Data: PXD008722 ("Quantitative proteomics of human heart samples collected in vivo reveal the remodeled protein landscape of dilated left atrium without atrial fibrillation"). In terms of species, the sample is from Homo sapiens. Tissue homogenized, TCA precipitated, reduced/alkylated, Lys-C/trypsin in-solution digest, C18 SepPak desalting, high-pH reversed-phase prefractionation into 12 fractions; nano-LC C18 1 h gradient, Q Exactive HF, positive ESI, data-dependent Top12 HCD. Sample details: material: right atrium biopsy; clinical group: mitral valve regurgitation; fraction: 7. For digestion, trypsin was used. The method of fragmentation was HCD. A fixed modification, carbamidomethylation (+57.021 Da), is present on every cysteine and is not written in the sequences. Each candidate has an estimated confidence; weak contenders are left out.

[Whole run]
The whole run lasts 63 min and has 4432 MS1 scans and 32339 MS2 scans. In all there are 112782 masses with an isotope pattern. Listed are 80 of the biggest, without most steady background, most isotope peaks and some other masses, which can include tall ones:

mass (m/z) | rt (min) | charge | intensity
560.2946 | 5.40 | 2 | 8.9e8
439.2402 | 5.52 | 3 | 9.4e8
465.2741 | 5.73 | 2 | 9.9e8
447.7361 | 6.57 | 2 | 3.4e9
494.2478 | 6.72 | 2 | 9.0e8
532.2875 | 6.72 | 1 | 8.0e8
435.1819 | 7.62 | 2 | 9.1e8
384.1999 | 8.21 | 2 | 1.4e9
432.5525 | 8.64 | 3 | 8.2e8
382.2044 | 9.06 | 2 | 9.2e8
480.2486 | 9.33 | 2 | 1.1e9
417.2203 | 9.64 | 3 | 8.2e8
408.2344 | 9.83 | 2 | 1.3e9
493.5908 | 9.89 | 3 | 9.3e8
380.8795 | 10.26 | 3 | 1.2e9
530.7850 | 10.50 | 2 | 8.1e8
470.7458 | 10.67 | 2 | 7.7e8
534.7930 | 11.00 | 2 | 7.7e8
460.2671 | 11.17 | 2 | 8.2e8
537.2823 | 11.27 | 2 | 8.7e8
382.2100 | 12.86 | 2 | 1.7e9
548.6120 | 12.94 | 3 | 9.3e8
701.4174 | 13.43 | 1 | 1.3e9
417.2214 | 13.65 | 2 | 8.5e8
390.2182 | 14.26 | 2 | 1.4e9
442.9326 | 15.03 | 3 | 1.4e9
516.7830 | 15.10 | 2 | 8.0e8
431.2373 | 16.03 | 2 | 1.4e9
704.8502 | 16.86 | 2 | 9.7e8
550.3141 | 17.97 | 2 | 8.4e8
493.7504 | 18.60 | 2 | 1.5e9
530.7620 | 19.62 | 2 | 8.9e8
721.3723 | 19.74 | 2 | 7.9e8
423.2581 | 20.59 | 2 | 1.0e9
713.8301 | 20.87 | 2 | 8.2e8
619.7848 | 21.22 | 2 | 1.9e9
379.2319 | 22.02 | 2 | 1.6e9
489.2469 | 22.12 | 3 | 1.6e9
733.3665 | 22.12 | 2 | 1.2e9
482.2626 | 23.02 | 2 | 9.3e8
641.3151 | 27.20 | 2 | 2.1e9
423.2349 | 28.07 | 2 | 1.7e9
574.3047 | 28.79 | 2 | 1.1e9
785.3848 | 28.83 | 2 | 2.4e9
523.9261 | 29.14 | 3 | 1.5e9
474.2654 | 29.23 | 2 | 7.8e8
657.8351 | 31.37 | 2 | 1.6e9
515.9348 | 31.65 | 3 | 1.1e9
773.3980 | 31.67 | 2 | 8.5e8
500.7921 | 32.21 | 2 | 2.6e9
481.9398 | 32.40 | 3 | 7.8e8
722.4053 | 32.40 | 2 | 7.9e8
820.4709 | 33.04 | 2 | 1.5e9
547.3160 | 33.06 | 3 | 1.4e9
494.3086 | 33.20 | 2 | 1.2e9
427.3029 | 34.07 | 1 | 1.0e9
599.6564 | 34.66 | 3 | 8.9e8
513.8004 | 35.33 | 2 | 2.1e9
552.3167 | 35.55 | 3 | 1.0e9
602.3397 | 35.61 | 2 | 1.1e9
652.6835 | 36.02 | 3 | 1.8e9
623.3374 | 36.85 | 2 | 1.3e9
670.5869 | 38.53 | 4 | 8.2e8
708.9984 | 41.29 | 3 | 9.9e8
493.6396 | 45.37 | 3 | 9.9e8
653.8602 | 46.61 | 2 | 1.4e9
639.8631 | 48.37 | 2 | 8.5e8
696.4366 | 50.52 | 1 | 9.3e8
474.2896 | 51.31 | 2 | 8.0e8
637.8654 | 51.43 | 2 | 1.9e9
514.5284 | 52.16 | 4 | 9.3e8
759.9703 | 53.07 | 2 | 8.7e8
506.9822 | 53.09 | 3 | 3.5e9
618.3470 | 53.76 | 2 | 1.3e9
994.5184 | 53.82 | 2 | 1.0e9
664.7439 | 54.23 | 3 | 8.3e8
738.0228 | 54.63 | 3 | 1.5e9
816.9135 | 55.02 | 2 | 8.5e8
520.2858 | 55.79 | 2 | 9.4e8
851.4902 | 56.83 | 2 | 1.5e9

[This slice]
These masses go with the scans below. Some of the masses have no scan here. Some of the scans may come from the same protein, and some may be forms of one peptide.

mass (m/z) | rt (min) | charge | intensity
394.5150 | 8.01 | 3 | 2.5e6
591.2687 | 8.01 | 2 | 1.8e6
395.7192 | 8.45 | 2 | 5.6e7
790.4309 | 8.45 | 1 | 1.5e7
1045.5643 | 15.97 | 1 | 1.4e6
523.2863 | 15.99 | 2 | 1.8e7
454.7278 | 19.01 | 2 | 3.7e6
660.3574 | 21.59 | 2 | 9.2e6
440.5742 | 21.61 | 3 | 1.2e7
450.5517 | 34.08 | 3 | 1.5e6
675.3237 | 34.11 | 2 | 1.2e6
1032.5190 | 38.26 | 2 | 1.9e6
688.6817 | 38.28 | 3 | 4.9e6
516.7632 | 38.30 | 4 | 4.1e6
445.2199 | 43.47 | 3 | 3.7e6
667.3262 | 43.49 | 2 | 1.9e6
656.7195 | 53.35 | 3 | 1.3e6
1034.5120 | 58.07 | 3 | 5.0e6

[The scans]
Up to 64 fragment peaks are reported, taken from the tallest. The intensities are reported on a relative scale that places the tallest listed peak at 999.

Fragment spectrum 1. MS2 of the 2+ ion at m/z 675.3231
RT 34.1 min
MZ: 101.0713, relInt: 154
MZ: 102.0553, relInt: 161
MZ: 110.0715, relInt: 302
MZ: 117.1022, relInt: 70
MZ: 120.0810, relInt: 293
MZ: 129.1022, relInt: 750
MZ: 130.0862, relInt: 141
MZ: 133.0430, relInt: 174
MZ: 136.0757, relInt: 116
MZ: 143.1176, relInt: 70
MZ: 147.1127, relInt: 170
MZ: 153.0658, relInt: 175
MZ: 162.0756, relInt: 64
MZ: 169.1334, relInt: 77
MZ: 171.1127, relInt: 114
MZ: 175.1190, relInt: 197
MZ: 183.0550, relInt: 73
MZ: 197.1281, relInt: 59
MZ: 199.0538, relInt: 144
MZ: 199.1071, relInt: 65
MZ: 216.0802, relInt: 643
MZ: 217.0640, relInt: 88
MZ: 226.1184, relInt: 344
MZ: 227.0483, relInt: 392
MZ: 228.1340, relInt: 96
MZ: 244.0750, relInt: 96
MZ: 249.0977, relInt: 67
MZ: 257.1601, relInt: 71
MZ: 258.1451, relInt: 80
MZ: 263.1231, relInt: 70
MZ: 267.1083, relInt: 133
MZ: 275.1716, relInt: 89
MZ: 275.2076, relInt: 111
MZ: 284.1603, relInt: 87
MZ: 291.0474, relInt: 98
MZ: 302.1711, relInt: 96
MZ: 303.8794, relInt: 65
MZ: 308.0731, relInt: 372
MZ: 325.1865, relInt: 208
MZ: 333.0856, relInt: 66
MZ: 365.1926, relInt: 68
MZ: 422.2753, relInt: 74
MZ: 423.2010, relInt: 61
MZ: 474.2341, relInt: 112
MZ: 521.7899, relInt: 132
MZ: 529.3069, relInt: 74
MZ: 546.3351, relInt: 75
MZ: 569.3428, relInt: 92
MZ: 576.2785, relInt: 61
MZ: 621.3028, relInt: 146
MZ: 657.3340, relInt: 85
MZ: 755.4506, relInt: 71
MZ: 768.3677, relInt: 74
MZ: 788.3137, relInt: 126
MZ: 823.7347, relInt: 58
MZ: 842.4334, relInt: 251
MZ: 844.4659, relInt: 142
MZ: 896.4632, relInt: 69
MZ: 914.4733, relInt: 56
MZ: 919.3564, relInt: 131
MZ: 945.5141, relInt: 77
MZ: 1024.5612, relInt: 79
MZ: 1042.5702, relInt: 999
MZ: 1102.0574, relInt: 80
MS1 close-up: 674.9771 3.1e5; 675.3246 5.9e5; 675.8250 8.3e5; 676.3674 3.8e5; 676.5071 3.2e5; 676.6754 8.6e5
Fragment ions: {"imm Q": 101.0713, "imm F": 120.0810, "y1-H2O": 129.1022, "y1-NH3": 130.0862, "a1": 133.0430, "y1": 147.1127, "b2-CH4SO": 244.0750, "y2": 275.2076, "b2": 308.0731, "y3": 422.2753, "int FQF": 423.2010, "int PTFQ": 474.2341, "y8^2": 521.7899, "y4": 569.3428, "int PTFQF": 621.3028, "int PTFQFF": 768.3677, "y6": 844.4659, "y7": 945.5141, "y8-H2O": 1024.5612, "y8": 1042.5702}
Call: CM[+15.9949]PTFQFFKK, almost certain
From: Thioredoxin (TXN, P10599)

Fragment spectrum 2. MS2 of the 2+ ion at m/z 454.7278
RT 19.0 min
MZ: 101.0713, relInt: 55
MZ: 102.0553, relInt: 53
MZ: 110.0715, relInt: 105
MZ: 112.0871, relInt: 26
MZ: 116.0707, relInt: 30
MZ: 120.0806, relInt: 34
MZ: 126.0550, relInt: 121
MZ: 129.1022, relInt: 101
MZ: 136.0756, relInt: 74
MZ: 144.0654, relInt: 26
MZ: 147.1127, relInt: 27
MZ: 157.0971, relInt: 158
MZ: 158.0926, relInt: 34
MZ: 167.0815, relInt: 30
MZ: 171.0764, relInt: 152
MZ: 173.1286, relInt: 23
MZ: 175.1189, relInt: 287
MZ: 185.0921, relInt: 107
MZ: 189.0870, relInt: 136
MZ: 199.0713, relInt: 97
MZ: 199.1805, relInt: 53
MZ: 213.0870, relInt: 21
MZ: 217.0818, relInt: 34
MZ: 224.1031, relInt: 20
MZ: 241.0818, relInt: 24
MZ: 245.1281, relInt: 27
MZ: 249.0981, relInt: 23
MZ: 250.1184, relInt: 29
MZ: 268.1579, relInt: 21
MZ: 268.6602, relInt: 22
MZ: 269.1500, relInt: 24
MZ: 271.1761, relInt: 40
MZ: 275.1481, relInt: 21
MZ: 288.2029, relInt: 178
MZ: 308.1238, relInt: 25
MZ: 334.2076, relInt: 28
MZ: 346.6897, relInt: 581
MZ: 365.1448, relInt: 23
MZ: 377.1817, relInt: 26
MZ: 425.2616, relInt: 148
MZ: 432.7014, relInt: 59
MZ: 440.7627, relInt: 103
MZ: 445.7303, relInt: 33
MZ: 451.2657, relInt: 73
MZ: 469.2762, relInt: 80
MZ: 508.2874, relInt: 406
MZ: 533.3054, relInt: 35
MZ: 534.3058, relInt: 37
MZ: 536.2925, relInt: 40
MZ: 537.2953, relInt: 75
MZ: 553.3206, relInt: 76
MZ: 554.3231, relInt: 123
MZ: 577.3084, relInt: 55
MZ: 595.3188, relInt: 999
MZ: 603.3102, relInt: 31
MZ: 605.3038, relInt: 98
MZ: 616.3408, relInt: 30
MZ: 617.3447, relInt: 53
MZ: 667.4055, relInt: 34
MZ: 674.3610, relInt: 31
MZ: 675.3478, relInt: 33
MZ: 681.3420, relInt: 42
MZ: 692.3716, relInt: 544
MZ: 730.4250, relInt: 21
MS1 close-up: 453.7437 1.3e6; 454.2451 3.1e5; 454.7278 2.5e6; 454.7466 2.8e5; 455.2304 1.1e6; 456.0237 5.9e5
Fragment ions: {"a1": 102.0553, "imm R-NH3": 112.0871, "imm Y": 136.0756, "int SP-CO": 157.0971, "y1-NH3": 158.0926, "int SP-H2O": 167.0815, "y1": 175.1189, "int SP": 185.0921, "a2": 189.0870, "b2-H2O": 199.0713, "b2": 217.0818, "y2-NH3": 271.1761, "y2": 288.2029, "int SGY": 308.1238, "y6^2": 346.6897, "y3": 451.2657, "y4": 508.2874, "y5-H2O": 577.3084, "y5": 595.3188, "y6-H2O": 674.3610, "y6-NH3": 675.3478, "y6": 692.3716}
Call: ESPSGYLR, almost certain
From: Myocilin (MYOC, Q99972)

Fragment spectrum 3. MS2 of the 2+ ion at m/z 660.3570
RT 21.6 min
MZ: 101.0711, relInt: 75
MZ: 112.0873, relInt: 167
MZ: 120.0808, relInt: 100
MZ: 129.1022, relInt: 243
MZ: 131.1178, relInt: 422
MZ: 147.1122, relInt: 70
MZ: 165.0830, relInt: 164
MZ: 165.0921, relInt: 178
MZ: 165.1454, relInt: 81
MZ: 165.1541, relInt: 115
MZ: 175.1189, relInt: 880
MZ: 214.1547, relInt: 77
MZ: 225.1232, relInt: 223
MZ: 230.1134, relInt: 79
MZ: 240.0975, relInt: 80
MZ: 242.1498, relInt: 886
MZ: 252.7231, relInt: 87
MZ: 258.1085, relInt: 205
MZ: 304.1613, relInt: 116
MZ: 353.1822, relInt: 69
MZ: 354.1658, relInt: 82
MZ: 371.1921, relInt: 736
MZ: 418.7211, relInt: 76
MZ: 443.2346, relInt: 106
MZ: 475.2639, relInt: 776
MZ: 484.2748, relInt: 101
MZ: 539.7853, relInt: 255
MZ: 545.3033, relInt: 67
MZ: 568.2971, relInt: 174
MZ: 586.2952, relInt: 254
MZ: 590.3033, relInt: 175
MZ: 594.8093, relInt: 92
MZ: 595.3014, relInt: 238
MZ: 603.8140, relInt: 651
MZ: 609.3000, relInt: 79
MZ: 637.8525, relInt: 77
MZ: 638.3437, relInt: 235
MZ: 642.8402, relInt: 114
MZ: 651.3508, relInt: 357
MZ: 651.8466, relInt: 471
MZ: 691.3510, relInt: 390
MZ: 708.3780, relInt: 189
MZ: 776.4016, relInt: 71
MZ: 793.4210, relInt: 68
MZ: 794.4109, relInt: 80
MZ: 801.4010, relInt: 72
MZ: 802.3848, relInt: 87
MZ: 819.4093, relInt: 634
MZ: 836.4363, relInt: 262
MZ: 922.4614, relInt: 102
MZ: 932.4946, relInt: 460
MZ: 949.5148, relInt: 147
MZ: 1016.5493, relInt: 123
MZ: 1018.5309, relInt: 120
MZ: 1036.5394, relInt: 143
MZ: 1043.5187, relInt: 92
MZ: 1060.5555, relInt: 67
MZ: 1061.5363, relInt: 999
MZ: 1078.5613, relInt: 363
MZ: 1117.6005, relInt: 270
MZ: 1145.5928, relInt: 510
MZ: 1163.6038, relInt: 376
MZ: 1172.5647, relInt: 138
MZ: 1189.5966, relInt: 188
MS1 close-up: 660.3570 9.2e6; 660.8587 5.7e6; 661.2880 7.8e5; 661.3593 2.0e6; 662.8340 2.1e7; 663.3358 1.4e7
Fragment ions: {"imm Q": 101.0711, "imm R-NH3": 112.0873, "imm F": 120.0808, "y1": 175.1189, "a2": 214.1547, "b2-NH3": 225.1232, "int QT": 230.1134, "int QE-H2O": 240.0975, "b2": 242.1498, "int QE": 258.1085, "y2": 304.1613, "b3-H2O": 353.1822, "b3-NH3": 354.1658, "b3": 371.1921, "y6^2": 418.7211, "y3-NH3": 443.2346, "y7^2": 475.2639, "b4": 484.2748, "y8^2": 539.7853, "y4-NH3": 590.3033, "y9-H2O^2": 594.8093, "y9^2": 603.8140, "parent-H2O^2": 651.3508, "parent-NH3^2": 651.8466, "y5-NH3": 691.3510, "y5": 708.3780, "y6-NH3": 819.4093, "y6": 836.4363, "y7-NH3": 932.4946, "y7": 949.5148, "b8": 1016.5493, "y8-H2O": 1060.5555, "y8-NH3": 1061.5363, "y8": 1078.5613, "a9": 1117.6005, "b9": 1145.5928, "y9-NH3": 1189.5966}
Call: IQEIQTFRER, almost certain
From: Adenylyl cyclase-associated protein 2 (CAP2, P40123)

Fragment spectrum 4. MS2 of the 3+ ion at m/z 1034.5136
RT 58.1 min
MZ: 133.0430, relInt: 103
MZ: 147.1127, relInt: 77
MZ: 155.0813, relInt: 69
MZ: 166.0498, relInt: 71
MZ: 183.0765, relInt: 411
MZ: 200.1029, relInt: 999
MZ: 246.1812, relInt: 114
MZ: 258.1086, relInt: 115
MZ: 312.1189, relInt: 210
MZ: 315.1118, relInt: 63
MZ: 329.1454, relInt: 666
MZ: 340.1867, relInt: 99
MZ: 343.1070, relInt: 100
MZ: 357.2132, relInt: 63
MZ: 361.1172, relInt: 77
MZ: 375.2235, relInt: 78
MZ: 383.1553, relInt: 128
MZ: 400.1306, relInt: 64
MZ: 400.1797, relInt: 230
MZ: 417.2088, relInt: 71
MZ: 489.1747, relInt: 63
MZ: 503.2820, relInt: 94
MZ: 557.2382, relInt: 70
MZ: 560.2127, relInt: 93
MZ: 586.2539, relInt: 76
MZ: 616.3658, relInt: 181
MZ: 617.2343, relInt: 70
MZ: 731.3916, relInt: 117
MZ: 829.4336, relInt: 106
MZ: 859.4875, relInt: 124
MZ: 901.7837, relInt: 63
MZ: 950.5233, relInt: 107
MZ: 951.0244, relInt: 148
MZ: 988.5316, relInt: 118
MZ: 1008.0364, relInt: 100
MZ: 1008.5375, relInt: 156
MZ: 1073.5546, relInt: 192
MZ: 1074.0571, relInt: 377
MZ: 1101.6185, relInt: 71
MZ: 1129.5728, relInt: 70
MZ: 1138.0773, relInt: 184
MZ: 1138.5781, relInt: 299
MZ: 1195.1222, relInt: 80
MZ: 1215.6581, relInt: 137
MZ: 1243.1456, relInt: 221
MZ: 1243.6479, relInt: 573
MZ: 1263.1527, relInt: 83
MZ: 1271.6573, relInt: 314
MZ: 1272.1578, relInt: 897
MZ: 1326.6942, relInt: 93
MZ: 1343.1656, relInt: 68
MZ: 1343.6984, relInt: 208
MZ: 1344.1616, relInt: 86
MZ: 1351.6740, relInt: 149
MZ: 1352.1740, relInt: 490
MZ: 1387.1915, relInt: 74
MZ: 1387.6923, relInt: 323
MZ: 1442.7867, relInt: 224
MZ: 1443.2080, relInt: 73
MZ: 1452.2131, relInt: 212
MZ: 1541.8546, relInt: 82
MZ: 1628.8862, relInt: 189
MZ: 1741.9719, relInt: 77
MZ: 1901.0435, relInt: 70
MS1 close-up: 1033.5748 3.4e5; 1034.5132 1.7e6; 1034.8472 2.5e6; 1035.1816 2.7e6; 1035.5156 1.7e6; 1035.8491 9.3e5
Fragment ions: {"imm C(cam)": 133.0430, "y1": 147.1127, "int GP": 155.0813, "b2-NH3": 183.0765, "b2": 200.1029, "y2": 246.1812, "int QE": 258.1086, "b3-NH3": 312.1189, "int CGP": 315.1118, "b3": 329.1454, "int PLE": 340.1867, "int EAC-H2O": 343.1070, "y3-H2O": 357.2132, "int EAC": 361.1172, "y3": 375.2235, "b4-NH3": 383.1553, "b4": 400.1797, "int QEAC": 489.1747, "y4": 503.2820, "b5": 560.2127, "int PLEMD": 586.2539, "y5": 616.3658, "b6": 617.2343, "y6": 731.3916, "y7": 859.4875, "y17^2": 950.5233, "y17^2 isotope": 951.0244, "y8": 988.5316, "y18^2": 1008.0364, "y18^2 isotope": 1008.5375, "y19^2": 1073.5546, "y19^2 isotope": 1074.0571, "y9": 1101.6185, "y20-NH3^2": 1129.5728, "y20^2": 1138.0773, "y20^2 isotope": 1138.5781, "y10": 1215.6581, "y22^2": 1243.1456, "y22^2 isotope": 1243.6479, "y23-NH3^2": 1263.1527, "y23^2": 1271.6573, "y23^2 isotope": 1272.1578, "y11-NH3": 1326.6942, "y24-NH3^2": 1343.1656, "y24^2": 1351.6740, "y25^2": 1387.1915, "y12": 1442.7867, "y26-NH3^2": 1443.2080, "y13": 1541.8546, "y14": 1628.8862, "y15": 1741.9719}
Call: AQEACGPLEMDSALSVVQNLEKDLQEVK, almost certain
From: Talin-1 (TLN1, Q9Y490)

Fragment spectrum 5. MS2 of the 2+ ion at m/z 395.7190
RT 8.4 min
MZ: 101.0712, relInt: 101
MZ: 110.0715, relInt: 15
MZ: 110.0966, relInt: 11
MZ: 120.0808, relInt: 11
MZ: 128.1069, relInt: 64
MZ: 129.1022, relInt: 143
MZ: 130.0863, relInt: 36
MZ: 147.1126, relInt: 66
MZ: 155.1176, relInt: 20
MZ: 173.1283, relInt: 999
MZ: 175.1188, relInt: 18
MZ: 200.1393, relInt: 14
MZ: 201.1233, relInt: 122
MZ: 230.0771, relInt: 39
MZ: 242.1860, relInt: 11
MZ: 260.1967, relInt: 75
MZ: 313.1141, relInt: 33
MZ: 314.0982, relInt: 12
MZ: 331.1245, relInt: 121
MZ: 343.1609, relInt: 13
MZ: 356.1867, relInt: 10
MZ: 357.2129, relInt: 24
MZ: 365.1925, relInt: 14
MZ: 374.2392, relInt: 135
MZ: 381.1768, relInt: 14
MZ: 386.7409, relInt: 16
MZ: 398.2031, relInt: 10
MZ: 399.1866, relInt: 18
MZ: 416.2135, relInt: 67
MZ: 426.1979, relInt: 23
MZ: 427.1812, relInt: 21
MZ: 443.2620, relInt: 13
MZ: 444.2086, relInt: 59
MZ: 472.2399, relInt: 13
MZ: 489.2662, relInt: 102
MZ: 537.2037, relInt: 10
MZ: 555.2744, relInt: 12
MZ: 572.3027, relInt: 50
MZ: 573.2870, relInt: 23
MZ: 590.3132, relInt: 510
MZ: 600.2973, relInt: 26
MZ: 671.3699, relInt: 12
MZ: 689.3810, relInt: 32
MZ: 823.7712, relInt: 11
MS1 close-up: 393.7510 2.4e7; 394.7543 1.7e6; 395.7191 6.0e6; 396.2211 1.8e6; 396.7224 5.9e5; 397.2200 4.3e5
Fragment ions: {"y1-H2O": 129.1022, "y1-NH3": 130.0863, "y1": 147.1126, "a2": 173.1283, "b2": 201.1233, "y2-H2O": 242.1860, "y2": 260.1967, "int SEN-H2O": 313.1141, "int SEN": 331.1245, "y3-NH3": 357.2129, "y3": 374.2392, "b4-H2O": 399.1866, "int SENL": 444.2086, "y5-H2O": 572.3027, "y5-NH3": 573.2870, "y5": 590.3132, "y6-H2O": 671.3699, "y6": 689.3810}
Call: TVSENLK, highly likely
From: DNA helicase MCM8 (MCM8, Q9UJA3)

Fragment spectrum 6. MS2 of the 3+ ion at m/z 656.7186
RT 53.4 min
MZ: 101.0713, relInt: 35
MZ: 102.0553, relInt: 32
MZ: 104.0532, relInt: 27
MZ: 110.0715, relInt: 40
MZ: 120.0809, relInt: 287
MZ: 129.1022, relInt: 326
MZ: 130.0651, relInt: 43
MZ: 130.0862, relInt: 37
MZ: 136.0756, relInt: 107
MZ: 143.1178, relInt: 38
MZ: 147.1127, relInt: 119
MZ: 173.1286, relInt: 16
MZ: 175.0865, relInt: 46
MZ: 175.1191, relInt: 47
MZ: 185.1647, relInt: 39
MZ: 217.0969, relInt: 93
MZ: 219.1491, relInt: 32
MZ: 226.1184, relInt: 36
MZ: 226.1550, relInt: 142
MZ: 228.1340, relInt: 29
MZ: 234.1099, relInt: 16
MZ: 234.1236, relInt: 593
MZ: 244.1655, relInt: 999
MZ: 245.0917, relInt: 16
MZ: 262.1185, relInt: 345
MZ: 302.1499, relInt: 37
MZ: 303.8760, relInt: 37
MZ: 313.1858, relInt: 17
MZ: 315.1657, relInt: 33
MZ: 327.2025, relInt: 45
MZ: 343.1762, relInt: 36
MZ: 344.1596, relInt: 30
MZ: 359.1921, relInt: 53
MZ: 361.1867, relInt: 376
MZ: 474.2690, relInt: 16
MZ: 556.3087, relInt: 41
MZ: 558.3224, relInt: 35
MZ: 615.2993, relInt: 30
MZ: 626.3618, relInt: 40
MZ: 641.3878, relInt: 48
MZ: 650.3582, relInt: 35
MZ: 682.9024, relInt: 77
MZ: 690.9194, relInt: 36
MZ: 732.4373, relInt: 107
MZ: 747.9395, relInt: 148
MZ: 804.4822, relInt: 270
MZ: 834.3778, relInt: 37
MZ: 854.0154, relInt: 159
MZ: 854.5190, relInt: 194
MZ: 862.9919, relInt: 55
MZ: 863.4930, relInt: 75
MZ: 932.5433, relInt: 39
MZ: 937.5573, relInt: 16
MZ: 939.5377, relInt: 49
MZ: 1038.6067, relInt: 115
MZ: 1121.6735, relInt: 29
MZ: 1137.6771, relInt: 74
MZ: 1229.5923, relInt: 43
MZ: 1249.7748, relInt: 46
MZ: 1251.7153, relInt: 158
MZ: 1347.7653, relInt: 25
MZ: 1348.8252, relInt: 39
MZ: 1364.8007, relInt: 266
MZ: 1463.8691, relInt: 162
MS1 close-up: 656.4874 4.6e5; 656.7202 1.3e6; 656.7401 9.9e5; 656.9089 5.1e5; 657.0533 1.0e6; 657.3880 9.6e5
Fragment ions: {"imm F": 120.0809, "y1-H2O": 129.1022, "y1-NH3": 130.0862, "y1": 147.1127, "y2-H2O": 226.1550, "int IN": 228.1340, "a2": 234.1236, "y2": 244.1655, "b2-NH3": 245.0917, "b2": 262.1185, "int NVV": 313.1858, "int AKD": 315.1657, "y6-H2O^2": 327.2025, "b3-H2O": 343.1762, "b3-NH3": 344.1596, "y3": 359.1921, "b3": 361.1867, "b4": 474.2690, "y5": 558.3224, "y12^2": 641.3878, "y13^2": 690.9194, "y14^2": 747.9395, "y15^2": 804.4822, "y16^2": 854.0154, "y16^2 isotope": 854.5190, "b16^2": 862.9919, "b16^2 isotope": 863.4930}
Call: NFVINVVNRLGAIAKDPK, almost certain
From: Collagen alpha-2(VI) chain (COL6A2, P12110)

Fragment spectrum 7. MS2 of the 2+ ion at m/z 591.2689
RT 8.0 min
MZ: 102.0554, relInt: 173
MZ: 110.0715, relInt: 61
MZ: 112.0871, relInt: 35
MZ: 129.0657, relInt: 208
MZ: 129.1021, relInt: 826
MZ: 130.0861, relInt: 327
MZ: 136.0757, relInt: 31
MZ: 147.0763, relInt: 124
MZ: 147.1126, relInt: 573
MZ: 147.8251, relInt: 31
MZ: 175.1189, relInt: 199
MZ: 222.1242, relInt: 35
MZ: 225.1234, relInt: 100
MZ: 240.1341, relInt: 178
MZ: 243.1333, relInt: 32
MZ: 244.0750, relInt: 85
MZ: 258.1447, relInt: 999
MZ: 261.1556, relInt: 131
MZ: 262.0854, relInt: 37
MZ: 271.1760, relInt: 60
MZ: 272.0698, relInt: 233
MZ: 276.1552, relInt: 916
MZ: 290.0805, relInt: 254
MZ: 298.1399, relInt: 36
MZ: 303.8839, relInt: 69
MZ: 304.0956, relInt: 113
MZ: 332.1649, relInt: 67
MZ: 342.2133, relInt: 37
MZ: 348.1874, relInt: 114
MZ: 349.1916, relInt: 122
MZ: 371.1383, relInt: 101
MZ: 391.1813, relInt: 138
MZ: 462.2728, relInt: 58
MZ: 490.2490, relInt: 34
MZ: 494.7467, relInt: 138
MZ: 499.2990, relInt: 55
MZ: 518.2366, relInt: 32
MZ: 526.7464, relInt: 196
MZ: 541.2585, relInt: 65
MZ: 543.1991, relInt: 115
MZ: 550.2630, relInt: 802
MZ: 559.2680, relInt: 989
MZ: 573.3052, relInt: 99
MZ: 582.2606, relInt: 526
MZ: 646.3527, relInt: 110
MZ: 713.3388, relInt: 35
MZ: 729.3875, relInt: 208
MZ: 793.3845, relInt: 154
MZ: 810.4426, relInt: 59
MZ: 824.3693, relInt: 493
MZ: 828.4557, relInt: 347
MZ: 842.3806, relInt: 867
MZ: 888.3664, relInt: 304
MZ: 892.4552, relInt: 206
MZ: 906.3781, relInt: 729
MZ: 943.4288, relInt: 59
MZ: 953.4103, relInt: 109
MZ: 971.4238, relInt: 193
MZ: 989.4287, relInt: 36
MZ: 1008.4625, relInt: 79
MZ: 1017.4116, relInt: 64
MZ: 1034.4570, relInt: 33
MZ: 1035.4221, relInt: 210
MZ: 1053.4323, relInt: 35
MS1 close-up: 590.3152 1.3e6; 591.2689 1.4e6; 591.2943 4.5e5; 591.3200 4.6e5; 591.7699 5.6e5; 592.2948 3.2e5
Fragment ions: {"a1": 102.0554, "imm R-NH3": 112.0871, "y1-H2O": 129.1021, "y1-NH3": 130.0861, "y1": 147.1126, "y2-H2O": 258.1447, "a2": 262.0854, "b2-H2O": 272.0698, "y2": 276.1552, "b2": 290.0805, "b3-H2O": 371.1383, "y3": 391.1813, "y4": 490.2490, "y8-CH4SO^2": 494.7467, "y8-NH3^2": 518.2366, "y8^2": 526.7464, "parent-CH4SO^2": 559.2680, "parent-H2O^2": 582.2606, "y5": 646.3527, "y6-CH4SO": 729.3875, "y6": 793.3845, "y7-CH4SO": 828.4557, "b7-CH4SO": 842.3806, "b7-H2O": 888.3664, "y7": 892.4552, "b7": 906.3781, "b8-CH4SO": 971.4238, "b8-H2O": 1017.4116, "b8": 1035.4221}
Call: ECVM[+15.9949]RVDEK, almost certain
From: Talin-1 (TLN1, Q9Y490)

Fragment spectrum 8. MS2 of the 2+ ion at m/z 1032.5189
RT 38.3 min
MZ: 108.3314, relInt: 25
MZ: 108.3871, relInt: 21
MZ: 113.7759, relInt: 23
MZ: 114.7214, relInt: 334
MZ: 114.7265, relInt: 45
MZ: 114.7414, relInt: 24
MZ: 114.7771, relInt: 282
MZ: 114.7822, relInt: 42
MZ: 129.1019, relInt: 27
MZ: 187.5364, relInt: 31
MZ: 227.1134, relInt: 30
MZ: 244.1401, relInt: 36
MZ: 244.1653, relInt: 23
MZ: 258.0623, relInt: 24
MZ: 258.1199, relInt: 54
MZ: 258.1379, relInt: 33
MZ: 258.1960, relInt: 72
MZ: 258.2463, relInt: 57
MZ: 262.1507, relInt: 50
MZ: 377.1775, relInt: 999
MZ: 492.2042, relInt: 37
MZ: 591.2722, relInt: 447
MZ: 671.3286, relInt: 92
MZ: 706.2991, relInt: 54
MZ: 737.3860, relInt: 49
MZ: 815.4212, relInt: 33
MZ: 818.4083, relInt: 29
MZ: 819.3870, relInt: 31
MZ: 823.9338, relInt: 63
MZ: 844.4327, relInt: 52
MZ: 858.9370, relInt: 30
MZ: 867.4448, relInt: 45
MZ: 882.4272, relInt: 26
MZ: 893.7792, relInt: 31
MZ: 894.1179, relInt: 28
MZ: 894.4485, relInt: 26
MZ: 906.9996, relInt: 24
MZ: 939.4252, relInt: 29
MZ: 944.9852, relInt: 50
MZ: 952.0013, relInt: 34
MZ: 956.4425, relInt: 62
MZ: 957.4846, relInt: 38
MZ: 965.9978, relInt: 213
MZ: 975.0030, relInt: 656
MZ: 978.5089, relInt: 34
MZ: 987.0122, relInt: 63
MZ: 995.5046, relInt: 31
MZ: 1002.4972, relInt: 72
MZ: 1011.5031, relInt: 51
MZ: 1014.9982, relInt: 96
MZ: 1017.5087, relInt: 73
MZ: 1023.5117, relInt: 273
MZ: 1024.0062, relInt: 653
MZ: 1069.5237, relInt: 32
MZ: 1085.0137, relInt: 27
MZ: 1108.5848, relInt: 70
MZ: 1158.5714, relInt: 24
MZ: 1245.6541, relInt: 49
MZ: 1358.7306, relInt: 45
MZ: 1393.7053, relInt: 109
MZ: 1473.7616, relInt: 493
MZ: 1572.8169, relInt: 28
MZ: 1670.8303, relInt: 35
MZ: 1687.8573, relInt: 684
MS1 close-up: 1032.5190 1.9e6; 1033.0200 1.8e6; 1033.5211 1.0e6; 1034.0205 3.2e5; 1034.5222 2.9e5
Fragment ions: {"int SR": 244.1401, "y3": 377.1775, "y4": 492.2042, "y5": 591.2722, "b6": 671.3286, "y6": 706.2991, "b13^2": 737.3860, "y14-NH3^2": 815.4212, "y7": 819.3870, "y14^2": 823.9338, "b15^2": 844.4327, "y15-NH3^2": 858.9370, "y15^2": 867.4448, "b8": 882.4272, "y8": 956.4425, "b17-NH3^2": 957.4846, "b17^2": 965.9978, "b9": 995.5046, "parent-H2O^2": 1023.5117, "parent-NH3^2": 1024.0062, "y9": 1069.5237, "b10": 1108.5848, "b11": 1245.6541, "b12": 1358.7306, "y12": 1393.7053, "b13": 1473.7616, "b14": 1572.8169, "b15-NH3": 1670.8303, "b15": 1687.8573}
Call: GLCSPRPNILHLDVDSRD, almost certain
From: Integrin alpha-7 (ITGA7, Q13683)

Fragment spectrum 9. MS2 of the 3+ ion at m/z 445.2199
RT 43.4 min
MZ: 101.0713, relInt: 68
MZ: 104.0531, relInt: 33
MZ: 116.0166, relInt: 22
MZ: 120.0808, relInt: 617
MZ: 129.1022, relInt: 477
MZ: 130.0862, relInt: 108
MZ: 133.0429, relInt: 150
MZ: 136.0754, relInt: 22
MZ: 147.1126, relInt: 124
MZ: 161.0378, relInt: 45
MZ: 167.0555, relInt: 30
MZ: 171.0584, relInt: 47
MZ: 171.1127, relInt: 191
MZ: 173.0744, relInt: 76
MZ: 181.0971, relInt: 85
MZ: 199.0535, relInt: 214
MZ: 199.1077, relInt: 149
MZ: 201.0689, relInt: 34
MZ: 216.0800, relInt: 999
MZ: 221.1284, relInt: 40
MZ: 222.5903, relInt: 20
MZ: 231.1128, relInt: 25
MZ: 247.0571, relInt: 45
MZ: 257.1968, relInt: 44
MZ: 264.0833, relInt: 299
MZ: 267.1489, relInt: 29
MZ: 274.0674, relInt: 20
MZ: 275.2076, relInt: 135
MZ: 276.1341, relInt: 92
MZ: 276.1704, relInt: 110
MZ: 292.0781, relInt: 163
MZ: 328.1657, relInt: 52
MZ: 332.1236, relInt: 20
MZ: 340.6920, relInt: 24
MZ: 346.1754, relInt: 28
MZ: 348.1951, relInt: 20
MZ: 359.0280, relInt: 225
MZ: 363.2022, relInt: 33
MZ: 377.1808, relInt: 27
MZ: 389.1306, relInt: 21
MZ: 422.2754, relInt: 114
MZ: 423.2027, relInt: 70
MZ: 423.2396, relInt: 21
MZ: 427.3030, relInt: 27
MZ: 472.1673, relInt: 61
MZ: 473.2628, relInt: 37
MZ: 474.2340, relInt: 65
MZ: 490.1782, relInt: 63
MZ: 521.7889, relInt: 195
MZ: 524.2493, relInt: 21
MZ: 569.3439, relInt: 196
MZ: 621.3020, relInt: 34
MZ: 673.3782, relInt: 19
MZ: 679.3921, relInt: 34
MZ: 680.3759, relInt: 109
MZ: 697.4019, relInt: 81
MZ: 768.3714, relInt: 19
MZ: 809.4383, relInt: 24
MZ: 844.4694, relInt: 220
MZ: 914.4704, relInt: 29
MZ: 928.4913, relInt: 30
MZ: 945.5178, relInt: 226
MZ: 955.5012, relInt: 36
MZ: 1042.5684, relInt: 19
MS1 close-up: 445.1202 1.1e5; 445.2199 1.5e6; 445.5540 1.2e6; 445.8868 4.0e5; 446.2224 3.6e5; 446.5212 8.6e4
Compared with scan 1, the neutral mass is about 15.99 Da lighter. Shared peaks include scan 1's y1, y2, y3, y4, y6, y7, y8 and y8^2. Moved by the same mass: scan 1's b2 to 292.0781.
Fragment ions: {"imm Q": 101.0713, "imm M": 104.0531, "imm F": 120.0808, "y1-H2O": 129.1022, "y1-NH3": 130.0862, "a1": 133.0429, "y1": 147.1126, "int PT-CO": 171.1127, "int PT-H2O": 181.0971, "int PT": 199.1077, "y2-H2O": 257.1968, "a2": 264.0833, "b2-H2O": 274.0674, "y2": 275.2076, "int FQ": 276.1341, "int FK": 276.1704, "b2": 292.0781, "int PTF-H2O": 328.1657, "y5-NH3^2": 340.6920, "int PTF": 346.1754, "y8^3": 348.1951, "int TFQ": 377.1808, "b3": 389.1306, "y3": 422.2754, "int FQF": 423.2027, "int FFK": 423.2396, "b4-H2O": 472.1673, "y7^2": 473.2628, "int PTFQ": 474.2340, "b4": 490.1782, "y8^2": 521.7889, "int TFQF": 524.2493, "y4": 569.3439, "int PTFQF": 621.3020, "y5-NH3": 680.3759, "y5": 697.4019, "int PTFQFF": 768.3714, "y6": 844.4694, "y7-NH3": 928.4913, "y7": 945.5178, "y8": 1042.5684}
Call: CMPTFQFFKK, almost certain
From: Thioredoxin (TXN, P10599)

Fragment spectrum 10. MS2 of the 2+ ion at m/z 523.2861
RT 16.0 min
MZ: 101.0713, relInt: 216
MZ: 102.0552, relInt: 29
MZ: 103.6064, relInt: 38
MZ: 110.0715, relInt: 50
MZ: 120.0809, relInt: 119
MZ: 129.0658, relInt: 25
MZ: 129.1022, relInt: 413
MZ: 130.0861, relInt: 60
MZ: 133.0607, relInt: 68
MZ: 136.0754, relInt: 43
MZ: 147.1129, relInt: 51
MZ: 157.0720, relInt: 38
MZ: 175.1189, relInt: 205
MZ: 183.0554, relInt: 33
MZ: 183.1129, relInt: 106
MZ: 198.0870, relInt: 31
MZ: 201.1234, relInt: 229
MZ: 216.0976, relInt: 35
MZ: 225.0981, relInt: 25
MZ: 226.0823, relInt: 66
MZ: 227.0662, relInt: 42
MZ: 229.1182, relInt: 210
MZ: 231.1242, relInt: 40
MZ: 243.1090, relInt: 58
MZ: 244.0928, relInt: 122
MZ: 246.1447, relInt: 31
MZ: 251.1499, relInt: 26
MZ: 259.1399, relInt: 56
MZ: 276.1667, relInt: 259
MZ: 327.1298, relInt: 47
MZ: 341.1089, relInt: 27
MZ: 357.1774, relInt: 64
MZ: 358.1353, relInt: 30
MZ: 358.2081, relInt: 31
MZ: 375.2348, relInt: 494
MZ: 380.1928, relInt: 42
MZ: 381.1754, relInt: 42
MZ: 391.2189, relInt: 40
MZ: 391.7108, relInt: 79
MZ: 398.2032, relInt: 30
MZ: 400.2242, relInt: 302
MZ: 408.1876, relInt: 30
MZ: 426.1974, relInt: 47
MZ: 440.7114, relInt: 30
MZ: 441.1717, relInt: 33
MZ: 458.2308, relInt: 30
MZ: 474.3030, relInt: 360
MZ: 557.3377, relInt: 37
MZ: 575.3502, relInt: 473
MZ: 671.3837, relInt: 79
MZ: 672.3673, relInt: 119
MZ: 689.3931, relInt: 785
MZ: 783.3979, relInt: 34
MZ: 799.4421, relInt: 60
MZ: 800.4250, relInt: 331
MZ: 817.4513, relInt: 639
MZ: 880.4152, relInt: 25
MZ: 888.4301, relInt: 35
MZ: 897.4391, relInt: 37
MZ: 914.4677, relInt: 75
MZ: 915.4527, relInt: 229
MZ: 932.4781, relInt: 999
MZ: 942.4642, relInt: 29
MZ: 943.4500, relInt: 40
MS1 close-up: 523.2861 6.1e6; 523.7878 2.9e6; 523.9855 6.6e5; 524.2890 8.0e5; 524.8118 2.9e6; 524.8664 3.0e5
Fragment ions: {"imm Q": 101.0713, "y1": 175.1189, "int NT-H2O": 198.0870, "a2": 201.1234, "int NT": 216.0976, "b2": 229.1182, "int QN": 243.1090, "int DQ": 244.0928, "y2-NH3": 259.1399, "y2": 276.1667, "b3": 357.1774, "int DQN": 358.1353, "y3-NH3": 358.2081, "y3": 375.2348, "y7-H2O^2": 400.2242, "y8-NH3^2": 458.2308, "y4": 474.3030, "y5-H2O": 557.3377, "y5": 575.3502, "y6-H2O": 671.3837, "y6-NH3": 672.3673, "y6": 689.3931, "y7-H2O": 799.4421, "y7-NH3": 800.4250, "y7": 817.4513, "y8-H2O": 914.4677, "y8-NH3": 915.4527, "y8": 932.4781}
Call: IDQNTVVTR, almost certain
From: Microtubule-associated tumor suppressor candidate 2 (MTUS2, Q5JR59)

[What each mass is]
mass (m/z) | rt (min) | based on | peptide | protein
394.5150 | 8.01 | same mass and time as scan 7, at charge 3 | ECVM[+15.9949]RVDEK | TLN1
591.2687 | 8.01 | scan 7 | ECVM[+15.9949]RVDEK | TLN1
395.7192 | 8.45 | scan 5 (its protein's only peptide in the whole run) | TVSENLK | MCM8 (rests on one peptide)
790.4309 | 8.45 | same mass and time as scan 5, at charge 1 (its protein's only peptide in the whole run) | TVSENLK | MCM8 (rests on one peptide)
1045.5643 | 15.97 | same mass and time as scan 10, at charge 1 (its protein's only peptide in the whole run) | IDQNTVVTR | MTUS2 (rests on one peptide)
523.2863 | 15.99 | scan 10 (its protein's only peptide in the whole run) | IDQNTVVTR | MTUS2 (rests on one peptide)
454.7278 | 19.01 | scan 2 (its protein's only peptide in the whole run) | ESPSGYLR | MYOC (rests on one peptide)
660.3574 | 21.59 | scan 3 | IQEIQTFRER | CAP2
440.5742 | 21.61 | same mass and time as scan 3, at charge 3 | IQEIQTFRER | CAP2
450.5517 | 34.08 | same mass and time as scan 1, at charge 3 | CM[+15.9949]PTFQFFKK | TXN
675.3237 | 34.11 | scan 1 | CM[+15.9949]PTFQFFKK | TXN
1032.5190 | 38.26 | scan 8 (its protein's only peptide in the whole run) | GLCSPRPNILHLDVDSRD | ITGA7 (rests on one peptide)
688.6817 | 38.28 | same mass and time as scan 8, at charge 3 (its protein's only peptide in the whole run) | GLCSPRPNILHLDVDSRD | ITGA7 (rests on one peptide)
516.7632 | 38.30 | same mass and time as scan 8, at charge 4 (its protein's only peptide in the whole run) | GLCSPRPNILHLDVDSRD | ITGA7 (rests on one peptide)
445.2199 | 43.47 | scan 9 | CMPTFQFFKK | TXN
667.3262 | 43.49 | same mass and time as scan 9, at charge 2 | CMPTFQFFKK | TXN
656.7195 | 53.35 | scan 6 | NFVINVVNRLGAIAKDPK | COL6A2
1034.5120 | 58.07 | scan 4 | AQEACGPLEMDSALSVVQNLEKDLQEVK | TLN1

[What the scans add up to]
- Scans 4 and 7: 2 peptides of Talin-1 (TLN1, Q9Y490). These scans cover residues 335-343 and 1041-1068 of its 2541 residues.